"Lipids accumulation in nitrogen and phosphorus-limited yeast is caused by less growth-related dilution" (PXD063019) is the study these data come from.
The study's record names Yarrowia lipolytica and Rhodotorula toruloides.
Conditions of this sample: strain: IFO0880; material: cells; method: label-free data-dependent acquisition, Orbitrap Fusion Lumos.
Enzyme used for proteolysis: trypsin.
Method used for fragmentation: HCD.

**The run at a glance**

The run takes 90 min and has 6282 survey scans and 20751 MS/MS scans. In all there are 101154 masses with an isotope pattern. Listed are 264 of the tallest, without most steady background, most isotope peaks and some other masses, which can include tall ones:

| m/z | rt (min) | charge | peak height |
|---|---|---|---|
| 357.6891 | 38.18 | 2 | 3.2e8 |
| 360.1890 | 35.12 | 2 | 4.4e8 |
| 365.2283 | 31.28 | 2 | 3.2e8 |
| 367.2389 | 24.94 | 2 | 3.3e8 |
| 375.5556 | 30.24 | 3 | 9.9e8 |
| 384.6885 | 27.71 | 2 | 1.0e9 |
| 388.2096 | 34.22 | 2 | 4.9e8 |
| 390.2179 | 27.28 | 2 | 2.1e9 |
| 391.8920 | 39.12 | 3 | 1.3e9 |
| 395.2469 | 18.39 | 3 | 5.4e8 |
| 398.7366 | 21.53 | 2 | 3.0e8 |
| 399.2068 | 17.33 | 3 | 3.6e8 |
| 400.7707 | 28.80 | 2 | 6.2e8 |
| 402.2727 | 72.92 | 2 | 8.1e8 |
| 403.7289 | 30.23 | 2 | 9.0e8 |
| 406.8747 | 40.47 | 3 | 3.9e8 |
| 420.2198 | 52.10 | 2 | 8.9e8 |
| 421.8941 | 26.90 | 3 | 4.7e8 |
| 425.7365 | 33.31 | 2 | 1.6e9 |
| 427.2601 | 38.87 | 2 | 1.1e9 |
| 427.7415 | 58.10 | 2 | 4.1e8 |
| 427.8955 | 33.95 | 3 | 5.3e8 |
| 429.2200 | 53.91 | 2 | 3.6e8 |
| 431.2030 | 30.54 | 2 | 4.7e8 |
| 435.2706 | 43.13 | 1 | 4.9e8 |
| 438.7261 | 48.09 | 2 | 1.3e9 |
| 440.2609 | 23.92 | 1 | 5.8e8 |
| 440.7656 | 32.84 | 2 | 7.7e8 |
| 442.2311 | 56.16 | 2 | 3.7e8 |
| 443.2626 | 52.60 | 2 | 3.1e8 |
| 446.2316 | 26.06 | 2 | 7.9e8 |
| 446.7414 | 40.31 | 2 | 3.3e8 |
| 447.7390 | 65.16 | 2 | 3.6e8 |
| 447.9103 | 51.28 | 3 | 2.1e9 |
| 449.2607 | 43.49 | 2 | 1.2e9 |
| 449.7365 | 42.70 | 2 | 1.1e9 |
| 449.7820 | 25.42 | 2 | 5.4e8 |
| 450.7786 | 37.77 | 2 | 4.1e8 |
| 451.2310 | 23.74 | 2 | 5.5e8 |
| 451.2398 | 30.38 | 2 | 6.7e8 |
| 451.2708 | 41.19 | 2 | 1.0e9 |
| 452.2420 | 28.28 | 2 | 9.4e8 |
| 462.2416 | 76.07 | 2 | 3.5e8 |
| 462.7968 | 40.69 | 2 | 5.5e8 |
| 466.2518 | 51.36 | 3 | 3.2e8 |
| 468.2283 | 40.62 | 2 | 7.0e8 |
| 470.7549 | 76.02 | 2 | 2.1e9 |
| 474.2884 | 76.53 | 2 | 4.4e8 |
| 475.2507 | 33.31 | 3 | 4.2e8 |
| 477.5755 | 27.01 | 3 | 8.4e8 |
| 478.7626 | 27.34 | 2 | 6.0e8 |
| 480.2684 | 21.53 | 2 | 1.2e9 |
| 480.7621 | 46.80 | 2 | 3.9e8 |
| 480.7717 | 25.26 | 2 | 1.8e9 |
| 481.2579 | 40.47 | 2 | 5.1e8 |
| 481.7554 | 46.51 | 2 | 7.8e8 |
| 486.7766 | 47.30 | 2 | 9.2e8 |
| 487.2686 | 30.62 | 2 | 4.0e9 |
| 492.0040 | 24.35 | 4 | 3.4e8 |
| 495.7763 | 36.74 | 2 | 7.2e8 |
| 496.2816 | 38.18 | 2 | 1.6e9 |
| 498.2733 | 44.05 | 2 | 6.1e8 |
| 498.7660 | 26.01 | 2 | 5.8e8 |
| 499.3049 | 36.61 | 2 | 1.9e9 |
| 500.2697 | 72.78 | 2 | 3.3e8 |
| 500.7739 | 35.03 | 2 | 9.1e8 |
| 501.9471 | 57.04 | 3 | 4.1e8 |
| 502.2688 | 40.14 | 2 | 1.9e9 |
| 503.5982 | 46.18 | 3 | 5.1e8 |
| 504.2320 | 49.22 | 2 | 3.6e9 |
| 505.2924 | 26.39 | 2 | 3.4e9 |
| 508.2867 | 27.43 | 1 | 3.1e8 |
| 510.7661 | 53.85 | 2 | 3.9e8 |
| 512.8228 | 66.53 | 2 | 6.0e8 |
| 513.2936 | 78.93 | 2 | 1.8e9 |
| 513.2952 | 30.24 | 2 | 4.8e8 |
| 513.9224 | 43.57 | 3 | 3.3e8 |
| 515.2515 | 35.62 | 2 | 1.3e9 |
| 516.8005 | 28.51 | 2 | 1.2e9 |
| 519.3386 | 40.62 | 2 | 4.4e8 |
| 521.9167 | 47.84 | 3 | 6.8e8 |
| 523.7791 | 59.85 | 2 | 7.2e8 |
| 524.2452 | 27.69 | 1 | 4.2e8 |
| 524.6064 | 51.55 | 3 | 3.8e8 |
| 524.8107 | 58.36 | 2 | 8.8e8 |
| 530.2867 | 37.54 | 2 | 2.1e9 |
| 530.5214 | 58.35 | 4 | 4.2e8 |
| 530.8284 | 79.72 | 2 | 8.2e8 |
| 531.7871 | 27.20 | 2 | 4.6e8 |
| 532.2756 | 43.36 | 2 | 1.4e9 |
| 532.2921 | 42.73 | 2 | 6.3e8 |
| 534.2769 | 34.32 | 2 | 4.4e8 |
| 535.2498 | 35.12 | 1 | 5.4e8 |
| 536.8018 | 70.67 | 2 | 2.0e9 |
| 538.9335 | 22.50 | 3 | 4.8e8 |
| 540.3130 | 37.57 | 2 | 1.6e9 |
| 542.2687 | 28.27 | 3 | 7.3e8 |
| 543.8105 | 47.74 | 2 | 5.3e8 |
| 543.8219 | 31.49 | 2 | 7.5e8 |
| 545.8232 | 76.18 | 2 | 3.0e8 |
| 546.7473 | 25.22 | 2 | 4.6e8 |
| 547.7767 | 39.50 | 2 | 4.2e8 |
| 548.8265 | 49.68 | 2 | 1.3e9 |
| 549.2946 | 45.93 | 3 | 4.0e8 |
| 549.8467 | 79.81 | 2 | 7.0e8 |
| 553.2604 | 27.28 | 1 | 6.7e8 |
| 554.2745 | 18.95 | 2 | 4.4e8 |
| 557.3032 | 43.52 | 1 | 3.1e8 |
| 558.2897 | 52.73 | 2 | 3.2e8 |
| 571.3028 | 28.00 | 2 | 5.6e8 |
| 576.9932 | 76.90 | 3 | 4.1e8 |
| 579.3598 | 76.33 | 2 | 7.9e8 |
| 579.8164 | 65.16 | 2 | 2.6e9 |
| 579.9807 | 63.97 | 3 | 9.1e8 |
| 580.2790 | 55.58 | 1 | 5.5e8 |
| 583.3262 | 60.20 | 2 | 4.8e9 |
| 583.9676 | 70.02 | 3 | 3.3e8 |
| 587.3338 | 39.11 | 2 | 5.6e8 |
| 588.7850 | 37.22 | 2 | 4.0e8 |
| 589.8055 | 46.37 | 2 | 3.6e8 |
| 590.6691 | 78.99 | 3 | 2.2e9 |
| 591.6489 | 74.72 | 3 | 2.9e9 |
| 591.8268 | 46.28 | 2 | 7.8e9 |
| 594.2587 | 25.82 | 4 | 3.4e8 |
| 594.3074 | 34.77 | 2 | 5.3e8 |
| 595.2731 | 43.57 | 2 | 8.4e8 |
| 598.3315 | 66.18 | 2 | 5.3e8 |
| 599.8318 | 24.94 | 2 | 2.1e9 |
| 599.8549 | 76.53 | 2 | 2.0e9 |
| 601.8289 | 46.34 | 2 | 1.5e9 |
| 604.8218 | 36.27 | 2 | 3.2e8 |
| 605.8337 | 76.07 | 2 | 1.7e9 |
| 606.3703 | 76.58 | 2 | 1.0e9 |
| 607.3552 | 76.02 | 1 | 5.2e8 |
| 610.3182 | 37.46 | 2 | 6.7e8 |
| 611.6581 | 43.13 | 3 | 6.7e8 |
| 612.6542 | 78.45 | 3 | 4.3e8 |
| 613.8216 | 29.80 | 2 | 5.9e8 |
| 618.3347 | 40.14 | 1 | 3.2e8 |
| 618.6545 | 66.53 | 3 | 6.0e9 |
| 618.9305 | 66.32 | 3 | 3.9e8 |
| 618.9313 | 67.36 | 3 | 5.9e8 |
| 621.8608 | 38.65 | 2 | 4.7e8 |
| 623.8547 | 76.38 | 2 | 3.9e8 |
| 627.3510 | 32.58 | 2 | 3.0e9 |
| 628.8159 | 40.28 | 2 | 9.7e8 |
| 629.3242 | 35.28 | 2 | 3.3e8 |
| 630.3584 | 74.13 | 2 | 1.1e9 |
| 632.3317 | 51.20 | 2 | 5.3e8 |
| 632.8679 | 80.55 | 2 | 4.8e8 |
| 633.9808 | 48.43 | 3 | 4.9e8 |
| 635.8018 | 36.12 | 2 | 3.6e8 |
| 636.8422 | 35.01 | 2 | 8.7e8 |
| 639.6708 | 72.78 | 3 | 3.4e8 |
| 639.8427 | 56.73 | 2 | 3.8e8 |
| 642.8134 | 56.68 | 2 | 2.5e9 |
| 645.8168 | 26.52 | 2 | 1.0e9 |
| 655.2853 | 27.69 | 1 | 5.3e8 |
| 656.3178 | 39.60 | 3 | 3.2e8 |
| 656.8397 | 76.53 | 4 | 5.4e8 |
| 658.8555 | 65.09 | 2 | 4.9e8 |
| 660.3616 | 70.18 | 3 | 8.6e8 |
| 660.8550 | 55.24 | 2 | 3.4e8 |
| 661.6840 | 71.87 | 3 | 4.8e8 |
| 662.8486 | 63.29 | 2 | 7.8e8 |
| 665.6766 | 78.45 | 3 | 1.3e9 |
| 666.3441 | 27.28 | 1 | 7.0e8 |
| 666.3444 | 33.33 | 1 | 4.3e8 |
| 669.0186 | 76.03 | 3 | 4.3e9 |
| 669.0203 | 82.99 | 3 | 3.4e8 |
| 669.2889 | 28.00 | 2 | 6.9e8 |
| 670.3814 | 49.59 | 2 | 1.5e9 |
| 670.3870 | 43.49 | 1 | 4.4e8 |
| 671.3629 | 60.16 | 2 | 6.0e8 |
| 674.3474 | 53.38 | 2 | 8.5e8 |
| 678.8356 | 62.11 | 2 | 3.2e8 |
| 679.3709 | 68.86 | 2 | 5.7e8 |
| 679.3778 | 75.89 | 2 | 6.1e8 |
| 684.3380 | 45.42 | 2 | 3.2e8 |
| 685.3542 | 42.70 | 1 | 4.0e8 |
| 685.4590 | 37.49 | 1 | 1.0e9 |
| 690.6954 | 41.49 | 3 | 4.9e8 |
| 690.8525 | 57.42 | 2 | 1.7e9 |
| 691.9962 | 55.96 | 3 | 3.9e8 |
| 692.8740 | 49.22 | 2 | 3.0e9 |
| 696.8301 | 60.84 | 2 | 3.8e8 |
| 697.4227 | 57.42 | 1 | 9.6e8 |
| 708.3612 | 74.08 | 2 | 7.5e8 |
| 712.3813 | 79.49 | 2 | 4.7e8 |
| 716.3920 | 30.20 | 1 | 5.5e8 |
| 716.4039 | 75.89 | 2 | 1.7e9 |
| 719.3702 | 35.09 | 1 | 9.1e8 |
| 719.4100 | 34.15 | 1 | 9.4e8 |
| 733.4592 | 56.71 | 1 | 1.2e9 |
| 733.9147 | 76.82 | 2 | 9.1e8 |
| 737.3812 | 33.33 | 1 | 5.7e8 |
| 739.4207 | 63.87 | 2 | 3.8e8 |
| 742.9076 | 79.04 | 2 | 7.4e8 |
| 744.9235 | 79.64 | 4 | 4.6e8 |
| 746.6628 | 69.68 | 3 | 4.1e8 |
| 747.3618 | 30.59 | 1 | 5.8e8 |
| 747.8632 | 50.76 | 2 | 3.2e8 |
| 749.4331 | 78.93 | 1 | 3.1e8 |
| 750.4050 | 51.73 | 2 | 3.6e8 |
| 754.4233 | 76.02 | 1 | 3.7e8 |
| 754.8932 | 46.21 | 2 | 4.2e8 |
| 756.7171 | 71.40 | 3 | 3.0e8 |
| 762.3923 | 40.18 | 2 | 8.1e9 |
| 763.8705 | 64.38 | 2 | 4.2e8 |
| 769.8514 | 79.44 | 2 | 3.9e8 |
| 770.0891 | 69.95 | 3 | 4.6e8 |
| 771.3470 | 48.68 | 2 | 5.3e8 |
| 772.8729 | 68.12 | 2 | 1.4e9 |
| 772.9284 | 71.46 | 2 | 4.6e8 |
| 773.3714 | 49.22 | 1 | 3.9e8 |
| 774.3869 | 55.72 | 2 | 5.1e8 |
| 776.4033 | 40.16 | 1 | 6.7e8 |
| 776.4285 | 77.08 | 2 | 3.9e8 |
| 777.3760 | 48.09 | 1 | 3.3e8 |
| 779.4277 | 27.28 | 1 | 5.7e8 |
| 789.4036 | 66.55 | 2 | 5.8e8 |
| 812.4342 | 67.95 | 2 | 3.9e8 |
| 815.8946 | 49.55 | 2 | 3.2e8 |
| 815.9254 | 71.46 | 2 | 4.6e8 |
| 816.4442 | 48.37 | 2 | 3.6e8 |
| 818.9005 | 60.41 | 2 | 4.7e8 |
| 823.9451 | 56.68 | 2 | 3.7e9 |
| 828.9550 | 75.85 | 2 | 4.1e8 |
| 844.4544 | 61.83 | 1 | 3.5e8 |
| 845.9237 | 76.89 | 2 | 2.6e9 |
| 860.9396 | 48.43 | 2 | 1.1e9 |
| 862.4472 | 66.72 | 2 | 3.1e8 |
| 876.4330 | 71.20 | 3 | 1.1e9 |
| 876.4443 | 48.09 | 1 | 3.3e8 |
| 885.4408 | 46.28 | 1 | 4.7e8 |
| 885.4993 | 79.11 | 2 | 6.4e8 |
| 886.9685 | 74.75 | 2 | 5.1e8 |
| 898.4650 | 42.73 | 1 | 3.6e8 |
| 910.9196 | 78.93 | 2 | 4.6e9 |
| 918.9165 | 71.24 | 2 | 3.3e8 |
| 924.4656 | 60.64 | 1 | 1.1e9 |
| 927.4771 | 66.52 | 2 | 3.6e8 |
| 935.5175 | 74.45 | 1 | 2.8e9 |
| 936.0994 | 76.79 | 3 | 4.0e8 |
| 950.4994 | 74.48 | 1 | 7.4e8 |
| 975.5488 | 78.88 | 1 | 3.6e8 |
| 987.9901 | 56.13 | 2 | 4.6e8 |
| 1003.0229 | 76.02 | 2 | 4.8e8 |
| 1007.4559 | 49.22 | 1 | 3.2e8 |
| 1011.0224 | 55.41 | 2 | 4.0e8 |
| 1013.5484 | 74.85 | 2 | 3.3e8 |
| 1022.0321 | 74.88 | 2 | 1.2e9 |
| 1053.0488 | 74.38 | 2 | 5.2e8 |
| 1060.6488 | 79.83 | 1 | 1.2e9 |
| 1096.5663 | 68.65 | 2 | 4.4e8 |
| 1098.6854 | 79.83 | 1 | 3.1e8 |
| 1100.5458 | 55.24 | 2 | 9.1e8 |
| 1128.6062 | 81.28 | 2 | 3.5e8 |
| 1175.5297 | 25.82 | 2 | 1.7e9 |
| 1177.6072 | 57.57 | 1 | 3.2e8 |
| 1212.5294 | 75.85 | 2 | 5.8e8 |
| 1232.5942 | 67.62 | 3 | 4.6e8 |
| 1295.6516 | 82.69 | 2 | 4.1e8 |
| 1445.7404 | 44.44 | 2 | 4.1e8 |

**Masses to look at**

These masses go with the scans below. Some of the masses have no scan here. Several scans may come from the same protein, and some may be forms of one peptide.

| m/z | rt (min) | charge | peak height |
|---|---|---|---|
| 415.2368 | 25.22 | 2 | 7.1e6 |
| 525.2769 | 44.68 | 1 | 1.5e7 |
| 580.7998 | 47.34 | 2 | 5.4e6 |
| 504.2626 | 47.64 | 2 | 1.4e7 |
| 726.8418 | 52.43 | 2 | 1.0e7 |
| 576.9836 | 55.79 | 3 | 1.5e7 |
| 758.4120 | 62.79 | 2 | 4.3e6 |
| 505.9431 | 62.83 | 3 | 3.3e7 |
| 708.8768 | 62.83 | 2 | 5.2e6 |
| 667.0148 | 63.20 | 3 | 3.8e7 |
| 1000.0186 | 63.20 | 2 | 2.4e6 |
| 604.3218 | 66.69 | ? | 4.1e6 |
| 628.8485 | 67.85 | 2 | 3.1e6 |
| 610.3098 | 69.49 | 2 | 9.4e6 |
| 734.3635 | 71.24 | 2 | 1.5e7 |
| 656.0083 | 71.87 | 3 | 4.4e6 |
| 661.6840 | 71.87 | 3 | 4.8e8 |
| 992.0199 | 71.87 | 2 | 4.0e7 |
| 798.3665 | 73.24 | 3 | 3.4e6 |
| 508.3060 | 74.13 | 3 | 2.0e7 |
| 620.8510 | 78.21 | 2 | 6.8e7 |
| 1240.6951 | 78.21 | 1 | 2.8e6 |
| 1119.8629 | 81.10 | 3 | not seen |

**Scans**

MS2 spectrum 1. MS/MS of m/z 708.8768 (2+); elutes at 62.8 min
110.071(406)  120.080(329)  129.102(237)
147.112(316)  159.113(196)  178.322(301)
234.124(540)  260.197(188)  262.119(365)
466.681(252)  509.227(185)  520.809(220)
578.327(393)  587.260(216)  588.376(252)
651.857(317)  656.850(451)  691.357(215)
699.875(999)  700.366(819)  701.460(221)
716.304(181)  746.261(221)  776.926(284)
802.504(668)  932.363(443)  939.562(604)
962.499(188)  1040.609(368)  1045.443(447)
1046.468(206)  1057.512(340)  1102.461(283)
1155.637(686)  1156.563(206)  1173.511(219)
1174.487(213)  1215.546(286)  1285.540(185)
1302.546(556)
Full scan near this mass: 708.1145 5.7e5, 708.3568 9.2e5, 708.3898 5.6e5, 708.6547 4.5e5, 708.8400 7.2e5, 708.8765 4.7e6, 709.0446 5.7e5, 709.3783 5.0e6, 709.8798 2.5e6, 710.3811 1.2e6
Suggested sequence: NFDTHTITLGGLK
Chance of being right: 0.99
Protein: D-fructose-6-phosphate amidotransferase (Rt10032_c03g1513, A0A511KC35)
Identified fragments: imm(H) 110.071 | imm(F) 120.080 | y1-H2O 129.102 | y1 147.112 | a2 234.124 | y2 260.197 | b2 262.119 | y10++ 520.809 | y11++ 578.327 | y6 588.376 | y12++ 651.857 | parent-H2O++ 699.875 | parent-NH3++ 700.366 | y7 701.460 | b6 716.304 | y8 802.504 | y9 939.562 | y10 1040.609 | y11 1155.637

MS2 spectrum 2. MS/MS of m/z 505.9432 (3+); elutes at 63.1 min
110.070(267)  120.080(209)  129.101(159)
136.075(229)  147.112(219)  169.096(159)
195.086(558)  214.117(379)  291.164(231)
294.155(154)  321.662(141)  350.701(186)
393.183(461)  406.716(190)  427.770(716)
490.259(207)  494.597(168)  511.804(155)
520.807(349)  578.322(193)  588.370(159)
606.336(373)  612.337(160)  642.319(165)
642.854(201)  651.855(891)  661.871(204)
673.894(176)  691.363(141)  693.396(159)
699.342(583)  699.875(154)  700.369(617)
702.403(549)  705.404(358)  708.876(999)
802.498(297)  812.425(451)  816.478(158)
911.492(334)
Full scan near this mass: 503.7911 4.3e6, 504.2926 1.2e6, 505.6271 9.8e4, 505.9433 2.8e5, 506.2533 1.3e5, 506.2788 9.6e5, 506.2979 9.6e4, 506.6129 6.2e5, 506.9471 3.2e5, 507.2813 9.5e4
Relative to scan 1, the neutral mass is about 99.07 Da heavier. The two peak together, so the shorter may have broken off the longer in the ion source. Shared peaks include that scan's y1, y6, y8, y10++, y11++ and y12++.
Suggested sequence: VNFDTHTITLGGLK
Chance of being right: 0.99
Protein: D-fructose-6-phosphate amidotransferase (Rt10032_c03g1513, A0A511KC35)
Identified fragments: imm(H) 110.070 | imm(F) 120.080 | y1-H2O 129.101 | y1 147.112 | b2 214.117 | y10-H2O++ 511.804 | y10++ 520.807 | y11++ 578.322 | y6 588.370 | y12-H2O++ 642.854 | y12++ 651.855 | y13-H2O++ 699.875 | y13-NH3++ 700.369 | y13++ 708.876 | y8 802.498

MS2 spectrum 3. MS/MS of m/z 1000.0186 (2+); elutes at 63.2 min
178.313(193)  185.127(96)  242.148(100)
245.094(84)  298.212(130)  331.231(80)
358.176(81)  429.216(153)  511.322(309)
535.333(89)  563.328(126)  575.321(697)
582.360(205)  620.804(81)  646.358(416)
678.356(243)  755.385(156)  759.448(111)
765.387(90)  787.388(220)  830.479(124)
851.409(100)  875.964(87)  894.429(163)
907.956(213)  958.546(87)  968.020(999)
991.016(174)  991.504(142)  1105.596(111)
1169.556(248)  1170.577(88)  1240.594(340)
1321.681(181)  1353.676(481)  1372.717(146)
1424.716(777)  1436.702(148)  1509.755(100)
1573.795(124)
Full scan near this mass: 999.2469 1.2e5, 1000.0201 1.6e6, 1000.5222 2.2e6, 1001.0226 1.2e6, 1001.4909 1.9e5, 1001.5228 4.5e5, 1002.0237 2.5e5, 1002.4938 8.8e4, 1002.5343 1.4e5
Suggested sequence: AILQHDSEFQAIAPM[Oxidation]LAK
Chance of being right: 0.99
Protein: D-fructose-6-phosphate amidotransferase (Rt10032_c03g1513, A0A511KC35)
Identified fragments: b2 185.127 | LQ internal 242.148 | PM[Oxidation] internal 245.094 | b3 298.212 | y3 331.231 | PM[Oxidation]L internal 358.176 | IAPM[Oxidation] internal 429.216 | y5-CH4SO 511.322 | a5 535.333 | b5 563.328 | y5 575.321 | y6-CH4SO 582.360 | b11++ 620.804 | y6 646.358 | b6 678.356 | y14-CH4SO++ 755.385 | y7 759.448 | b7 765.387 | y14++ 787.388 | y8 830.479 | y15++ 851.409 | b8 894.429 | y16++ 907.956 | y9 958.546 | parent-CH4SO++ 968.020 | parent-H2O++ 991.016 | parent-NH3++ 991.504 | y10 1105.596 | b10 1169.556 | b11 1240.594 | y12 1321.681 | b12 1353.676 | b13 1424.716 | y13 1436.702

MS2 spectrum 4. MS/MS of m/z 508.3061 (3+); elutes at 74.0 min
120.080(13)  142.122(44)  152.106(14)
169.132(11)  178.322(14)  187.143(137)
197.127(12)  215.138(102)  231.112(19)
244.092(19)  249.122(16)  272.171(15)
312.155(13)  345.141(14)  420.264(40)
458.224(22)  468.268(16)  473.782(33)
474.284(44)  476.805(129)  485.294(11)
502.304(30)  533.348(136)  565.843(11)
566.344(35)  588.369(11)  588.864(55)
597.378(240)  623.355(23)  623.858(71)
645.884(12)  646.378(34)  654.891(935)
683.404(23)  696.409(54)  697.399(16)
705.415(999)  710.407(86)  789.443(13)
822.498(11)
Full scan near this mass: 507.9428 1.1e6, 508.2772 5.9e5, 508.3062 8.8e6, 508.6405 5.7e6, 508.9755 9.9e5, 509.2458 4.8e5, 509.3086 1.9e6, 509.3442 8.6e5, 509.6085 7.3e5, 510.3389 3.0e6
Suggested sequence: ITDQLLQLLGRPR
Chance of being right: 0.99
Protein: AAA domain (Dynein-related subfamily)-domain containing protein (AAT19DRAFT_9623, A0A2T0A2P8)
Identified fragments: a2 187.143 | b2-H2O 197.127 | b2 215.138 | DQ internal 244.092 | y2 272.171 | b3-H2O 312.155 | TDQ internal 345.141 | y7++ 420.264 | b4 458.224 | y4-NH3 468.268 | y8++ 476.805 | y4 485.294 | parent-H2O+++ 502.304 | y9++ 533.348 | y10-NH3++ 588.864 | y10++ 597.378 | y11-H2O++ 645.884 | y11-NH3++ 646.378 | y11++ 654.891 | y12-H2O++ 696.409 | y12++ 705.415 | y7-NH3 822.498

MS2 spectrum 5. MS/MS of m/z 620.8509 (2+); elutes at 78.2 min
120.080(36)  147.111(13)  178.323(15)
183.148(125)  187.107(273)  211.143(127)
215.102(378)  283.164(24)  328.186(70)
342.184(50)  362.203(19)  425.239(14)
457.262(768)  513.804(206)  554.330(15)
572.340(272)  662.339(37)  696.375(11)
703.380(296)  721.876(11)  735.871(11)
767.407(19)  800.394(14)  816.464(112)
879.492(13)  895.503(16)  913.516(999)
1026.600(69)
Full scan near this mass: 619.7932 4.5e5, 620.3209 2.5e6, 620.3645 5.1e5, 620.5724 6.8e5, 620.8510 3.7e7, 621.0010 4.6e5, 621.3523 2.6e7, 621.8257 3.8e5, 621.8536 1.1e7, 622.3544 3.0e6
Suggested sequence: DVLPIMPLGSAK
Chance of being right: 0.99
Protein: BY PROTMAP: gi|472588379|gb|EMS25851.1| D-3-phosphoglycerate dehydrogenase [Rhodosporidium toruloides NP11] gi|647396169|emb|CDR38192.1| RHTO0S03e05512g1_1 [Rhodosporidium toruloides] (FGENESH: predicted gene_1.640, A0A0K3C567)
Identified fragments: y1 147.111 | LP-CO internal 183.148 | a2 187.107 | LP internal 211.143 | b2 215.102 | b3 328.186 | PIM internal 342.184 | y4 362.203 | b4 425.239 | y9++ 457.262 | y10++ 513.804 | y6-H2O 554.330 | y6 572.340 | y7 703.380 | y8 816.464 | b8 879.492 | y9-H2O 895.503 | y9 913.516 | y10 1026.600

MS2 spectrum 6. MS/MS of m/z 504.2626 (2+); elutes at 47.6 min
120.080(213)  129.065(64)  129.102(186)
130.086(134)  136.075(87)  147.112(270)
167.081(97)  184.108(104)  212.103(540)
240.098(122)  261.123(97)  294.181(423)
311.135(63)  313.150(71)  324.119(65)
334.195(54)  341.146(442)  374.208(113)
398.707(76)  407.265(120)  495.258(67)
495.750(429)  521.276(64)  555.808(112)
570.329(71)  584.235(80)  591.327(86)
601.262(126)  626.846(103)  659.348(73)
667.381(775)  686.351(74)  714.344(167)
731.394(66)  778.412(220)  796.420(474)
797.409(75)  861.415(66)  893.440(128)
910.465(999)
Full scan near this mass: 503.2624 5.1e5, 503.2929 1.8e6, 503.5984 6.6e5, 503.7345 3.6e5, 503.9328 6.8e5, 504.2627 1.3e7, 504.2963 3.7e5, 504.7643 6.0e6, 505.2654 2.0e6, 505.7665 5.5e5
Suggested sequence: PNEPYIFK
Chance of being right: 0.99
Protein: D-fructose-6-phosphate amidotransferase (Rt10032_c03g1513, A0A511KC35)
Identified fragments: imm(F) 120.080 | y1-H2O 129.102 | y1-NH3 130.086 | imm(Y) 136.075 | y1 147.112 | a2 184.108 | b2 212.103 | PY internal 261.123 | y2 294.181 | a3 313.150 | b3-NH3 324.119 | y5++ 334.195 | b3 341.146 | PYI internal 374.208 | y3 407.265 | parent-H2O++ 495.258 | parent-NH3++ 495.750 | PYIF internal 521.276 | y4 570.329 | b5-NH3 584.235 | b5 601.262 | y5 667.381 | a6 686.351 | b6 714.344 | y6-H2O 778.412 | y6 796.420 | b7 861.415 | y7-NH3 893.440 | y7 910.465

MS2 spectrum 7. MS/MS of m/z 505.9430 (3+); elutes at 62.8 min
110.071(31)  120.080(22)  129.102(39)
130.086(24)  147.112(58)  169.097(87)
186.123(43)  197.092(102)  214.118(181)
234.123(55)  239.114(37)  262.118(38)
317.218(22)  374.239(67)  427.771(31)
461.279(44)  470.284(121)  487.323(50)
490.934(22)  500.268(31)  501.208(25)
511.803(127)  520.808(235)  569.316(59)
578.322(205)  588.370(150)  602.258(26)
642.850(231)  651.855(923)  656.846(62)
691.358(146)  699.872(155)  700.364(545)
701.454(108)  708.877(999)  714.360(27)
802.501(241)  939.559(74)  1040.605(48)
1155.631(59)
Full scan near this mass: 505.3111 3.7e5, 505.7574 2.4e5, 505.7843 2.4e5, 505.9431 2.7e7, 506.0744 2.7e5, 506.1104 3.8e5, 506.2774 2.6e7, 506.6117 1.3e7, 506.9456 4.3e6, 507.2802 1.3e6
The same precursor as scan 2 and at about the same time. Recurring here: that scan's b2, y1, y6, y8, y10++, y11++, y12++ and y13++.
Suggested sequence: VNFDTHTITLGGLK
Chance of being right: 0.99
Protein: D-fructose-6-phosphate amidotransferase (Rt10032_c03g1513, A0A511KC35)
Identified fragments: imm(H) 110.071 | imm(F) 120.080 | y1-H2O 129.102 | y1-NH3 130.086 | y1 147.112 | a2 186.123 | b2-NH3 197.092 | b2 214.118 | NF-CO internal 234.123 | TH internal 239.114 | NF internal 262.118 | y3 317.218 | y4 374.239 | y9-H2O++ 461.279 | y9++ 470.284 | y5 487.323 | parent-NH3+++ 500.268 | FDTH internal 501.208 | y10-H2O++ 511.803 | y10++ 520.808 | y11-H2O++ 569.316 | y11++ 578.322 | y6 588.370 | y12-H2O++ 642.850 | y12++ 651.855 | y13-H2O++ 699.872 | y13-NH3++ 700.364 | y7 701.454 | y13++ 708.877 | y8 802.501 | y9 939.559 | y10 1040.605 | y11 1155.631

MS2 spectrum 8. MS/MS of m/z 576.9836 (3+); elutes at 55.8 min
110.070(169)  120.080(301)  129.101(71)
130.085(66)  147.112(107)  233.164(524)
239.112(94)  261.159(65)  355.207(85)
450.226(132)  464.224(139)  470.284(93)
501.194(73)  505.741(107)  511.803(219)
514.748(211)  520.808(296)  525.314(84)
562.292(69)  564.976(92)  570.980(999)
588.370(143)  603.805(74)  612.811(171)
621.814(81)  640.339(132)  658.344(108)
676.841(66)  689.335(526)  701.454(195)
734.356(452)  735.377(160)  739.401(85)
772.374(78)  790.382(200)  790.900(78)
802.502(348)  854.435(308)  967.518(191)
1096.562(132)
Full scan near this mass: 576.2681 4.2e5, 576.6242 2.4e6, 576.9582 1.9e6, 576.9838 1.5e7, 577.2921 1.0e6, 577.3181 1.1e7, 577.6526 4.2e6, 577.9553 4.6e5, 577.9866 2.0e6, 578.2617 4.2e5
Compared with scan 2, this peptide measures about 213.12 Da heavier. Shared peaks include scan 2's y1, y6, y8 and y10++.
Suggested sequence: GRVNFDTHTITLGGLK
Chance of being right: 0.99
Protein: D-fructose-6-phosphate amidotransferase (Rt10032_c03g1513, A0A511KC35)
Identified fragments: imm(H) 110.070 | imm(F) 120.080 | y1-H2O 129.101 | y1-NH3 130.085 | y1 147.112 | TH internal 239.112 | b8++ 464.224 | y9++ 470.284 | b9-H2O++ 505.741 | y10-H2O++ 511.803 | b9++ 514.748 | y10++ 520.808 | parent-H2O+++ 570.980 | y6 588.370 | b11-H2O++ 612.811 | b11++ 621.814 | b6 689.335 | y7 701.454 | b14++ 735.377 | b7-H2O 772.374 | b7 790.382 | y8 802.502
Probable co-eluting peptide: FIDGAQEIDVDAVAHK [z=3] - b2 261.159 | y3 355.207 | y5 525.314 | y6 640.339 | y8 854.435 | y9 967.518 | y10 1096.562

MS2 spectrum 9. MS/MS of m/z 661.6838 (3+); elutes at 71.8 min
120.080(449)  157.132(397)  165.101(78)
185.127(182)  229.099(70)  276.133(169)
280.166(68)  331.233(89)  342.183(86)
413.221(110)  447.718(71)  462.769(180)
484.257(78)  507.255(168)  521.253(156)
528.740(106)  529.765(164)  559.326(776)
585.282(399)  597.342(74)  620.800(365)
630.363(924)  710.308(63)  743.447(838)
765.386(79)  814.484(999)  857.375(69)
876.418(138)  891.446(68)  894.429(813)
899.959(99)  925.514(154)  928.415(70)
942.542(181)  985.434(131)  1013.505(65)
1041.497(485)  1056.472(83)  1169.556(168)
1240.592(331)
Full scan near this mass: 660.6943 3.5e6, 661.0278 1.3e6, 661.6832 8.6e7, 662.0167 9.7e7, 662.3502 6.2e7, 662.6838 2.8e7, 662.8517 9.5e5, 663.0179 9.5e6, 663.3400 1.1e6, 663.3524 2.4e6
Relative to scan 3, the neutral mass is about 15.99 Da lighter. The peaks in common include scan 3's b2, b7, b8, b10, b11, b11++ and y3. Moved by the same mass: that scan's y5 to 559.326, y6 to 630.363, y7 to 743.447, y8 to 814.484, y9 to 942.542.
Suggested sequence: AILQHDSEFQAIAPMLAK
Chance of being right: 0.99
Protein: D-fructose-6-phosphate amidotransferase (Rt10032_c03g1513, A0A511KC35)
Identified fragments: imm(F) 120.080 | a2 157.132 | b2 185.127 | PM internal 229.099 | FQ internal 276.133 | y5++ 280.166 | y3 331.233 | PML internal 342.183 | IAPM internal 413.221 | b8++ 447.718 | b9++ 521.253 | y5 559.326 | b10++ 585.282 | b11++ 620.800 | y6 630.363 | y7 743.447 | b7 765.386 | y8 814.484 | b8-H2O 876.418 | y16-NH3++ 891.446 | b8 894.429 | y16++ 899.959 | y9-NH3 925.514 | y9 942.542 | a9 1013.505 | b9 1041.497 | b10 1169.556 | b11 1240.592

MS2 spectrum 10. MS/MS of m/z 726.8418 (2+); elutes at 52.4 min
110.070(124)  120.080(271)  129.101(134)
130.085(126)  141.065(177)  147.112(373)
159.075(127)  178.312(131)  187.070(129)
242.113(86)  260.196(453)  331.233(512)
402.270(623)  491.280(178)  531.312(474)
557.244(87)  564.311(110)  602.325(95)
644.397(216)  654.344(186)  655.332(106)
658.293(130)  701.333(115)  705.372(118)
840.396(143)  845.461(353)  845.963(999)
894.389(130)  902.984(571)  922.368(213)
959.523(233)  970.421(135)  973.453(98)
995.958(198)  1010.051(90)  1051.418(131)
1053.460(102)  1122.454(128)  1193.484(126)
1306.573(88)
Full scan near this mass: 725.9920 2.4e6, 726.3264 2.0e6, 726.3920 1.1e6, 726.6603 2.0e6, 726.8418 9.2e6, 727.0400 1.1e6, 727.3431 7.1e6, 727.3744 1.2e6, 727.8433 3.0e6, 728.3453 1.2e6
Suggested sequence: GYQHATC[Trioxidation]LEAALK
Chance of being right: 0.90
Protein: D-fructose-6-phosphate amidotransferase (Rt10032_c03g1513, A0A511KC35)
Identified fragments: imm(H) 110.070 | y1-H2O 129.101 | y1-NH3 130.085 | y1 147.112 | y2 260.196 | y3 331.233 | y4 402.270 | y5 531.312 | b5 557.244 | y6 644.397 | b6 658.293 | b8 922.368 | b9 1051.418 | b10 1122.454 | b11 1193.484 | b12 1306.573

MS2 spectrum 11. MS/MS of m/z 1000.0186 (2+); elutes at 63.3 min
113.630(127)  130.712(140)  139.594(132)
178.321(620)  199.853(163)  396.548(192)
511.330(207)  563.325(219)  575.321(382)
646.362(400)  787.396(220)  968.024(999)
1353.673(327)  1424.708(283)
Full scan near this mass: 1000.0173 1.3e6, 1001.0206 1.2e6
Same precursor as scan 3 and at about the same time. Recurring here: that scan's b5, b12, b13, y5, y6 and y14++.
Suggested sequence: AILQHDSEFQAIAPM[Oxidation]LAK
Chance of being right: 0.60
Close rivals: something unlisted, probability 0.40
Protein: D-fructose-6-phosphate amidotransferase (Rt10032_c03g1513, A0A511KC35), if the peptide is right
Identified fragments: b5 563.325 | y5 575.321 | y6 646.362 | y14++ 787.396 | b12 1353.673 | b13 1424.708

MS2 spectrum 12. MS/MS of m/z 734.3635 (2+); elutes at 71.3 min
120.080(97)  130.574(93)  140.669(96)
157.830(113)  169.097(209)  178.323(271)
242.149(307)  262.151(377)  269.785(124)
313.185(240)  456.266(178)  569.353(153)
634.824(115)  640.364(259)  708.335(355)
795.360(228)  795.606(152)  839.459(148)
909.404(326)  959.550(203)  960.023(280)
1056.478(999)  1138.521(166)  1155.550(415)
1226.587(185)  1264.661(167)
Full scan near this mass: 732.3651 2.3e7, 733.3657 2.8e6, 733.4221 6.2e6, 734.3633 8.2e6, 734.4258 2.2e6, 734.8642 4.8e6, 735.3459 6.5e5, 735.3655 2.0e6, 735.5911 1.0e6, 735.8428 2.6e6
Suggested sequence: AGIAVFNSPFSN[Deamidated]SR
Chance of being right: 0.99
Protein: BY PROTMAP: gi|472588379|gb|EMS25851.1| D-3-phosphoglycerate dehydrogenase [Rhodosporidium toruloides NP11] gi|647396169|emb|CDR38192.1| RHTO0S03e05512g1_1 [Rhodosporidium toruloides] (FGENESH: predicted gene_1.640, A0A0K3C567)
Identified fragments: imm(F) 120.080 | b3 242.149 | y2 262.151 | b4 313.185 | y6 708.335 | y7 795.360 | y8 909.404 | y9 1056.478 | y10-NH3 1138.521 | y10 1155.550 | y11 1226.587

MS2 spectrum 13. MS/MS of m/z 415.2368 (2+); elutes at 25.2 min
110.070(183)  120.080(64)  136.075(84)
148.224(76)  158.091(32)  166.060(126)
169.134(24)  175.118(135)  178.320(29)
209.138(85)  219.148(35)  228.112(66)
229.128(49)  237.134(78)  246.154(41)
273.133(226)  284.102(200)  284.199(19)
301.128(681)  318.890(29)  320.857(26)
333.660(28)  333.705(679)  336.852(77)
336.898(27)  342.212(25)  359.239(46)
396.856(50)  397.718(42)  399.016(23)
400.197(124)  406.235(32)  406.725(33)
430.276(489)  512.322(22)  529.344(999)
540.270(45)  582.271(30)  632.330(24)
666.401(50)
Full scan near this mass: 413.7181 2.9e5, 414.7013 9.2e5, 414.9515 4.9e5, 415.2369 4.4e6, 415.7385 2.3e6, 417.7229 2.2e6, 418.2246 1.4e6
Suggested sequence: YHVAIAR
Chance of being right: 0.99
Protein: D-fructose-6-phosphate amidotransferase (Rt10032_c03g1513, A0A511KC35)
Identified fragments: imm(H) 110.070 | imm(Y) 136.075 | y1-NH3 158.091 | y1 175.118 | HV-CO internal 209.138 | y2-NH3 229.128 | HV internal 237.134 | y2 246.154 | a2 273.133 | b2 301.128 | y6++ 333.705 | y3-NH3 342.212 | y3 359.239 | b3 400.197 | parent-H2O++ 406.235 | parent-NH3++ 406.725 | y4 430.276 | y5-NH3 512.322 | y5 529.344 | y6 666.401

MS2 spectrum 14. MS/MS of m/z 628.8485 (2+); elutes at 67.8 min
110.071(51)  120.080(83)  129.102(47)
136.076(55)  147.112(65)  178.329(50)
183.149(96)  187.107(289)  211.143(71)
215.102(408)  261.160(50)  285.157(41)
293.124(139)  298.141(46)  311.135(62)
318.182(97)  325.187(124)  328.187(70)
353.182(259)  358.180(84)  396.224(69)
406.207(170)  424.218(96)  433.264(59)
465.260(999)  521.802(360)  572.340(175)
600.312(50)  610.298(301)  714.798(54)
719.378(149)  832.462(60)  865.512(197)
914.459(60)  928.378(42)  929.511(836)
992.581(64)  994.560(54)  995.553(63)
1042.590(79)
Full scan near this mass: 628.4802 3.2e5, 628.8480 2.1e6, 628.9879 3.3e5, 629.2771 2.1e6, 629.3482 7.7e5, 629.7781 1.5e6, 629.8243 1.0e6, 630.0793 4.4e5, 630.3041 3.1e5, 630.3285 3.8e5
Compared with scan 5, the neutral mass is about 16.00 Da heavier. The peaks in common include scan 5's b2, b3, y1 and y6. Moved by the same mass, divided by the ion's charge: scan 5's y7 to 719.378, y8 to 832.462, y9 to 929.511, y9++ to 465.260, y10 to 1042.590.
Suggested sequence: DVLPIM[Oxidation]PLGSAK
Chance of being right: 0.99
Protein: BY PROTMAP: gi|472588379|gb|EMS25851.1| D-3-phosphoglycerate dehydrogenase [Rhodosporidium toruloides NP11] gi|647396169|emb|CDR38192.1| RHTO0S03e05512g1_1 [Rhodosporidium toruloides] (FGENESH: predicted gene_1.640, A0A0K3C567)
Identified fragments: y1-H2O 129.102 | y1 147.112 | LP-CO internal 183.149 | a2 187.107 | LP internal 211.143 | b2 215.102 | b3 328.187 | PIM[Oxidation] internal 358.180 | y9-CH4SO++ 433.264 | y9++ 465.260 | y10++ 521.802 | y6 572.340 | y7 719.378 | y8 832.462 | y9-CH4SO 865.512 | y9 929.511 | y10 1042.590

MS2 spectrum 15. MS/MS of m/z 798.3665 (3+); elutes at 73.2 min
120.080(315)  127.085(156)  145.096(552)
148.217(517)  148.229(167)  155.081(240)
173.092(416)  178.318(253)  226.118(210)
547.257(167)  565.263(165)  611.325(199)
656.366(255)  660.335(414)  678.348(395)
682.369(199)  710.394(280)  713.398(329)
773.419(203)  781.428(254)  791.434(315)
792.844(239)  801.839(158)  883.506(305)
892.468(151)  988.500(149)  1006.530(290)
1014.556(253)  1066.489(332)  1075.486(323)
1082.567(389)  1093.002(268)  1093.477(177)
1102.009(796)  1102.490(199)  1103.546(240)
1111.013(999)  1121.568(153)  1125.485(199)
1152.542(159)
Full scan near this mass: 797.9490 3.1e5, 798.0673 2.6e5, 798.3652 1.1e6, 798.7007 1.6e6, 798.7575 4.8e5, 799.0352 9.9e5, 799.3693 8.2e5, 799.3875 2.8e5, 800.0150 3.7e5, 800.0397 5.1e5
Suggested sequence: unidentified

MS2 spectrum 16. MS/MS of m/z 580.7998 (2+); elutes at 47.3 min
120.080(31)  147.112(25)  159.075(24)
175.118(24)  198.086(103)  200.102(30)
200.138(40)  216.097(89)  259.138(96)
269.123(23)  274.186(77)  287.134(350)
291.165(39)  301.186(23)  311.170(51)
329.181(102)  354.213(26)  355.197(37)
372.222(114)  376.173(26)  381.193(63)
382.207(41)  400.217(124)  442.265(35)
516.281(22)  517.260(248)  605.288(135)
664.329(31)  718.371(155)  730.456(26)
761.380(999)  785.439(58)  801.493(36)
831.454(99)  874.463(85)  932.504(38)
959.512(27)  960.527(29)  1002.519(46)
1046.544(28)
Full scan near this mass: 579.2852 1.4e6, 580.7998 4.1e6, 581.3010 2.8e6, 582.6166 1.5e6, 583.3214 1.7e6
Suggested sequence: ASGAIPFPQ[Deamidated]SGK
Chance of being right: 0.95
Protein: BY PROTMAP: gi|472588379|gb|EMS25851.1| D-3-phosphoglycerate dehydrogenase [Rhodosporidium toruloides NP11] gi|647396169|emb|CDR38192.1| RHTO0S03e05512g1_1 [Rhodosporidium toruloides] (FGENESH: predicted gene_1.640, A0A0K3C567)
Identified fragments: imm(F) 120.080 | y1 147.112 | b2 159.075 | b3-H2O 198.086 | b3 216.097 | a4 259.138 | b4-H2O 269.123 | b4 287.134 | y3 291.165 | SGAI internal 329.181 | a5 372.222 | y7++ 381.193 | b5-H2O 382.207 | b5 400.217 | y5 517.260 | y6 664.329 | y7 761.380 | y8 874.463 | y10 1002.519

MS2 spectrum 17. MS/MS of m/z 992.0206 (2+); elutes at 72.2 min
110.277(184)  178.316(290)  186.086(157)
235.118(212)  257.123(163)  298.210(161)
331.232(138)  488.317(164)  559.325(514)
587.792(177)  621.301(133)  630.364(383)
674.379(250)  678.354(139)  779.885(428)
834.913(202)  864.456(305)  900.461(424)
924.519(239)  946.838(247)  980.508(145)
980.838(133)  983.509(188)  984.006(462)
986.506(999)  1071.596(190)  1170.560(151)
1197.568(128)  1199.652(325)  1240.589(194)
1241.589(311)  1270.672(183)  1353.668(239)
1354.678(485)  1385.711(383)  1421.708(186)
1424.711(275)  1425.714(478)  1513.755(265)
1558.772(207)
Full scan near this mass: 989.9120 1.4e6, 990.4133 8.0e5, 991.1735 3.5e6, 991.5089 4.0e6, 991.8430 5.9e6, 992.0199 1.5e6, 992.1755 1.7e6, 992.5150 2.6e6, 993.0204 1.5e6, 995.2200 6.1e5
The same neutral mass as scan 9, in a different charge state and at about the same time. The peaks in common include scan 9's b11, y3, y5 and y6.
Suggested sequence: AILQHDSEFQAIAPMLAK
Chance of being right: 0.90
Protein: D-fructose-6-phosphate amidotransferase (Rt10032_c03g1513, A0A511KC35)
Identified fragments: b3 298.210 | y3 331.232 | y5 559.325 | y6 630.364 | b6 678.354 | parent-NH3++ 983.509 | b11 1240.589 | b12 1353.668 | b13 1424.711

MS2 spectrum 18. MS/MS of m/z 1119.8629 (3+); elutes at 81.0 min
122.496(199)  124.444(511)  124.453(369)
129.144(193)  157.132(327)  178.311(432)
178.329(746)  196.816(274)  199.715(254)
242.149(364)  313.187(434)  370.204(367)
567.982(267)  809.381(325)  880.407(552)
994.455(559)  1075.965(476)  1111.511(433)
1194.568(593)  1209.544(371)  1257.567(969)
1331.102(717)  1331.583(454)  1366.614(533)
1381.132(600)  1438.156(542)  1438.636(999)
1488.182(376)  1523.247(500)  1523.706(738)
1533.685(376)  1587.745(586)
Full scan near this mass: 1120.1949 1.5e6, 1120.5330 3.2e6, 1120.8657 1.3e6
Suggested sequence: LAGAAVDVFPHEPASNGPNFGDSLNAW[Dioxidation]SSELR
Chance of being right: 0.35
Close rivals: something unlisted, probability 0.65
Protein: BY PROTMAP: gi|472588379|gb|EMS25851.1| D-3-phosphoglycerate dehydrogenase [Rhodosporidium toruloides NP11] gi|647396169|emb|CDR38192.1| RHTO0S03e05512g1_1 [Rhodosporidium toruloides] (FGENESH: predicted gene_1.640, A0A0K3C567), if the peptide is right
Identified fragments: a2 157.132 | b3 242.149 | b4 313.187 | y6 809.381 | y7 880.407 | y8 994.455 | y10 1194.568 | y23++ 1257.567 | y24++ 1331.102 | y12 1366.614 | y26++ 1438.156

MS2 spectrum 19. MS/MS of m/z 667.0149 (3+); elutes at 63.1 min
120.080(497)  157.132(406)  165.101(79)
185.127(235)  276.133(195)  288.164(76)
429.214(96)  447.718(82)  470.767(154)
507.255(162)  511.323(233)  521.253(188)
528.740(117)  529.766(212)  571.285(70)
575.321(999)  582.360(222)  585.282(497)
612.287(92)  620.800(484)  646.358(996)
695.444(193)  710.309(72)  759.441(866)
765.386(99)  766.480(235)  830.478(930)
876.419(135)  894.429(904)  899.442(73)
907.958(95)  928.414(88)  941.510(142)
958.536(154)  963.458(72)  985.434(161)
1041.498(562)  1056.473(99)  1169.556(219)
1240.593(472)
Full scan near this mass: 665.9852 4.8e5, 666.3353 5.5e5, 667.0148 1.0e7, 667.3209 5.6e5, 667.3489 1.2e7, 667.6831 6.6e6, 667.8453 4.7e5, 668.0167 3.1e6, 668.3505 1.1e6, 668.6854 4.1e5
The same neutral mass as scan 3, at another charge and at about the same time. Recurring here: scan 3's b11, b11++, y5, y6, y7, y8, y9 and y16++.
Suggested sequence: AILQHDSEFQAIAPM[Oxidation]LAK
Chance of being right: 0.90
Protein: D-fructose-6-phosphate amidotransferase (Rt10032_c03g1513, A0A511KC35)
Identified fragments: imm(F) 120.080 | a2 157.132 | b2 185.127 | FQ internal 276.133 | y5++ 288.164 | IAPM[Oxidation] internal 429.214 | b8++ 447.718 | y5-CH4SO 511.323 | b9++ 521.253 | y5 575.321 | y6-CH4SO 582.360 | b10++ 585.282 | b11-NH3++ 612.287 | b11++ 620.800 | y6 646.358 | y7-CH4SO 695.444 | y7 759.441 | b7 765.386 | y8-CH4SO 766.480 | y8 830.478 | b8-H2O 876.419 | b8 894.429 | y16-NH3++ 899.442 | y16++ 907.958 | y9-NH3 941.510 | y9 958.536 | b9 1041.498 | b10 1169.556 | b11 1240.593

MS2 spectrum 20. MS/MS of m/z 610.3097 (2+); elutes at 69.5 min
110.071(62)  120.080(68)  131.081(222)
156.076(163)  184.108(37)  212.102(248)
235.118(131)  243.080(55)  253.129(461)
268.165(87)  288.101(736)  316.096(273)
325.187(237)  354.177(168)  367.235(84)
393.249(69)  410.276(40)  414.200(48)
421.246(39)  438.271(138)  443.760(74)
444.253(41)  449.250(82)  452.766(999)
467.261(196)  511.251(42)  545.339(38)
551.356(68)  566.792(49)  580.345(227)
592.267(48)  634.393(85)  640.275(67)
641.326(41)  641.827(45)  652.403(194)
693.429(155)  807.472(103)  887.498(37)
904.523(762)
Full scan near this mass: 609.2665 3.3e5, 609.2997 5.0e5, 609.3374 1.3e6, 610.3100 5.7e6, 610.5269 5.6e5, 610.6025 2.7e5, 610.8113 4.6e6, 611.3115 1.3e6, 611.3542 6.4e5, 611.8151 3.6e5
Suggested sequence: SC[Nethylmaleimide]PNLILTPH
Chance of being right: 0.99
Protein: BY PROTMAP: gi|472588379|gb|EMS25851.1| D-3-phosphoglycerate dehydrogenase [Rhodosporidium toruloides NP11] gi|647396169|emb|CDR38192.1| RHTO0S03e05512g1_1 [Rhodosporidium toruloides] (FGENESH: predicted gene_1.640, A0A0K3C567)
Identified fragments: imm(H) 110.071 | y1 156.076 | PN-CO internal 184.108 | PN internal 212.102 | y2-H2O 235.118 | y2 253.129 | a2 288.101 | b2 316.096 | PNL internal 325.187 | y3 354.177 | PNLI internal 438.271 | y8-H2O++ 443.760 | y8-NH3++ 444.253 | y4-H2O 449.250 | y8++ 452.766 | y4 467.261 | PNLIL internal 551.356 | y9++ 566.792 | y5 580.345 | b5 640.275 | PNLILT internal 652.403 | y6 693.429 | y7 807.472 | y8-NH3 887.498 | y8 904.523

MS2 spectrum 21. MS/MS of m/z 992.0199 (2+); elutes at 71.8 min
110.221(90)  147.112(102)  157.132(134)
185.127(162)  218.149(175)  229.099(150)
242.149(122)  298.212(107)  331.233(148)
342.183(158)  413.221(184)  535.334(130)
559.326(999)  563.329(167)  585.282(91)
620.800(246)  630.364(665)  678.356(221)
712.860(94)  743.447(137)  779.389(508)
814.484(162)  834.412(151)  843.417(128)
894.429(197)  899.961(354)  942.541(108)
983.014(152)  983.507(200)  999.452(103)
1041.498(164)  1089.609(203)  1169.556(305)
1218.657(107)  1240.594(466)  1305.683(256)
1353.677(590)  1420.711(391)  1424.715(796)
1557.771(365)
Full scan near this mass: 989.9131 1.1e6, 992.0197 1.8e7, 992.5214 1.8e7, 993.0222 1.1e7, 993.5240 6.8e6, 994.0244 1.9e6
The same precursor as scan 17 and at about the same time. Shared peaks include scan 17's b3, b6, b11, b12, b13, y3, y5 and y6.
Suggested sequence: AILQHDSEFQAIAPMLAK
Chance of being right: 0.99
Protein: D-fructose-6-phosphate amidotransferase (Rt10032_c03g1513, A0A511KC35)
Identified fragments: y1 147.112 | a2 157.132 | b2 185.127 | y2 218.149 | PM internal 229.099 | LQ internal 242.149 | b3 298.212 | y3 331.233 | PML internal 342.183 | IAPM internal 413.221 | a5 535.334 | y5 559.326 | b5 563.329 | b10++ 585.282 | b11++ 620.800 | y6 630.364 | b6 678.356 | b13++ 712.860 | y7 743.447 | y14++ 779.389 | y8 814.484 | y15-H2O++ 834.412 | y15++ 843.417 | b8 894.429 | y16++ 899.961 | y9 942.541 | parent-H2O++ 983.014 | parent-NH3++ 983.507 | b9 1041.498 | y10 1089.609 | b10 1169.556 | y11 1218.657 | b11 1240.594 | y12 1305.683 | b12 1353.677 | y13 1420.711 | b13 1424.715 | y14 1557.771

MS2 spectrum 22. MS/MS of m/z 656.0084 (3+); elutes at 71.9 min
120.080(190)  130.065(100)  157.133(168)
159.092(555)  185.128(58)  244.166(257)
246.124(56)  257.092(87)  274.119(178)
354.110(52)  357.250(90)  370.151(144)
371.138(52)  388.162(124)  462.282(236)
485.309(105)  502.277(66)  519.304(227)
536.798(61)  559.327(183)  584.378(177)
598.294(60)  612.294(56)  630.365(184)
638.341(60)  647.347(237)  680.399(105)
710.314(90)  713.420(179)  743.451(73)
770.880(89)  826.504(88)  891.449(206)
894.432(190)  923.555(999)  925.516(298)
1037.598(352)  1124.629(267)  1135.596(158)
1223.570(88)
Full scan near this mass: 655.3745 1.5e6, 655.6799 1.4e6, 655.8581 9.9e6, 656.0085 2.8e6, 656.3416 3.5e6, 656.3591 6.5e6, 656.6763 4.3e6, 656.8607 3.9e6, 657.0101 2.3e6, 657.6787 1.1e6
Suggested sequence: AILQHDSEFQ[Ammonia-loss]AIAPMLAK
Chance of being right: 0.40
Close rivals: something unlisted, probability 0.60
Protein: D-fructose-6-phosphate amidotransferase (Rt10032_c03g1513, A0A511KC35), if the peptide is right
Identified fragments: imm(F) 120.080 | a2 157.133 | b2 185.128 | y10++ 536.798 | y5 559.327 | b11++ 612.294 | y6 630.365 | y7 743.451 | y14++ 770.880 | y16++ 891.449 | b8 894.432 | y9 925.516 | b11 1223.570

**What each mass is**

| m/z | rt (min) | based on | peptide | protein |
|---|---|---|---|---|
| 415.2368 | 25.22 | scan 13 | YHVAIAR | D-fructose-6-phosphate amidotransferase (A0A511KC35) |
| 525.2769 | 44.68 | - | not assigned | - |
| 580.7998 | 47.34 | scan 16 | ASGAIPFPQ[Deamidated]SGK | BY PROTMAP: gi|472588379|gb|EMS25851.1| D-3-phosphoglycerate dehydrogenase [Rhodosporidium toruloides NP11] gi|647396169|emb|CDR38192.1| RHTO0S03e05512g1_1 [Rhodosporidium toruloides] (A0A0K3C567) |
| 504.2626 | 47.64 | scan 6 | PNEPYIFK | D-fructose-6-phosphate amidotransferase (A0A511KC35) |
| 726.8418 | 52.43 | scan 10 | GYQHATC[Trioxidation]LEAALK | D-fructose-6-phosphate amidotransferase (A0A511KC35) |
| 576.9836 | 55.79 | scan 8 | GRVNFDTHTITLGGLK | D-fructose-6-phosphate amidotransferase (A0A511KC35) |
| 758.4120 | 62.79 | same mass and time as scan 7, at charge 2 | VNFDTHTITLGGLK | D-fructose-6-phosphate amidotransferase (A0A511KC35) |
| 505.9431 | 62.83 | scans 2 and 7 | VNFDTHTITLGGLK | D-fructose-6-phosphate amidotransferase (A0A511KC35) |
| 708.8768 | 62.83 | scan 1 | NFDTHTITLGGLK | D-fructose-6-phosphate amidotransferase (A0A511KC35) |
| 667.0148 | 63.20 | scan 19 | AILQHDSEFQAIAPM[Oxidation]LAK | D-fructose-6-phosphate amidotransferase (A0A511KC35) |
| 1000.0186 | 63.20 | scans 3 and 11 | AILQHDSEFQAIAPM[Oxidation]LAK | D-fructose-6-phosphate amidotransferase (A0A511KC35) |
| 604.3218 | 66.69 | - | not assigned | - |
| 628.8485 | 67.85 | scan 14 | DVLPIM[Oxidation]PLGSAK | BY PROTMAP: gi|472588379|gb|EMS25851.1| D-3-phosphoglycerate dehydrogenase [Rhodosporidium toruloides NP11] gi|647396169|emb|CDR38192.1| RHTO0S03e05512g1_1 [Rhodosporidium toruloides] (A0A0K3C567) |
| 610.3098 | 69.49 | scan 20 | SC[Nethylmaleimide]PNLILTPH | BY PROTMAP: gi|472588379|gb|EMS25851.1| D-3-phosphoglycerate dehydrogenase [Rhodosporidium toruloides NP11] gi|647396169|emb|CDR38192.1| RHTO0S03e05512g1_1 [Rhodosporidium toruloides] (A0A0K3C567) |
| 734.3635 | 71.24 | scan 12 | AGIAVFNSPFSN[Deamidated]SR | BY PROTMAP: gi|472588379|gb|EMS25851.1| D-3-phosphoglycerate dehydrogenase [Rhodosporidium toruloides NP11] gi|647396169|emb|CDR38192.1| RHTO0S03e05512g1_1 [Rhodosporidium toruloides] (A0A0K3C567) |
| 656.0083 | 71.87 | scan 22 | AILQHDSEFQ[Ammonia-loss]AIAPMLAK (only a guess) | D-fructose-6-phosphate amidotransferase (A0A511KC35), if the peptide is right |
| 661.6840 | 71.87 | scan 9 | AILQHDSEFQAIAPMLAK | D-fructose-6-phosphate amidotransferase (A0A511KC35) |
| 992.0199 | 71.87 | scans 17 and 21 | AILQHDSEFQAIAPMLAK | D-fructose-6-phosphate amidotransferase (A0A511KC35) |
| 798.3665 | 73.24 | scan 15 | not assigned | - |
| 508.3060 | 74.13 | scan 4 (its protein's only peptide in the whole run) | ITDQLLQLLGRPR | AAA domain (Dynein-related subfamily)-domain containing protein (A0A2T0A2P8) (rests on one peptide) |
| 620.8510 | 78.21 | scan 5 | DVLPIMPLGSAK | BY PROTMAP: gi|472588379|gb|EMS25851.1| D-3-phosphoglycerate dehydrogenase [Rhodosporidium toruloides NP11] gi|647396169|emb|CDR38192.1| RHTO0S03e05512g1_1 [Rhodosporidium toruloides] (A0A0K3C567) |
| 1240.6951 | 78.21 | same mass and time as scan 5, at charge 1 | DVLPIMPLGSAK | BY PROTMAP: gi|472588379|gb|EMS25851.1| D-3-phosphoglycerate dehydrogenase [Rhodosporidium toruloides NP11] gi|647396169|emb|CDR38192.1| RHTO0S03e05512g1_1 [Rhodosporidium toruloides] (A0A0K3C567) |
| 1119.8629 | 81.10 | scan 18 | LAGAAVDVFPHEPASNGPNFGDSLNAW[Dioxidation]SSELR (only a guess) | BY PROTMAP: gi|472588379|gb|EMS25851.1| D-3-phosphoglycerate dehydrogenase [Rhodosporidium toruloides NP11] gi|647396169|emb|CDR38192.1| RHTO0S03e05512g1_1 [Rhodosporidium toruloides] (A0A0K3C567), if the peptide is right |

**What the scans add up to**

- Scans 1, 2, 3, 6, 7, 8, 9, 10, 13, 17, 19 and 21: 7 peptides of D-fructose-6-phosphate amidotransferase (Rt10032_c03g1513, A0A511KC35). These scans cover residues 997-1004, 1310-1325, 1487-1504, 1514-1526 and 1626-1632 of its 1649 residues. Scans 11 and 22 may belong here too.
- Scans 5, 12, 14, 16 and 20: 4 peptides of BY PROTMAP: gi|472588379|gb|EMS25851.1| D-3-phosphoglycerate dehydrogenase [Rhodosporidium toruloides NP11] gi|647396169|emb|CDR38192.1| RHTO0S03e05512g1_1 [Rhodosporidium toruloides] (FGENESH: predicted gene_1.640, A0A0K3C567). These scans cover residues 51-62, 161-174, 245-256 and 354-363 of its 483 residues. Scan 18 may belong here too.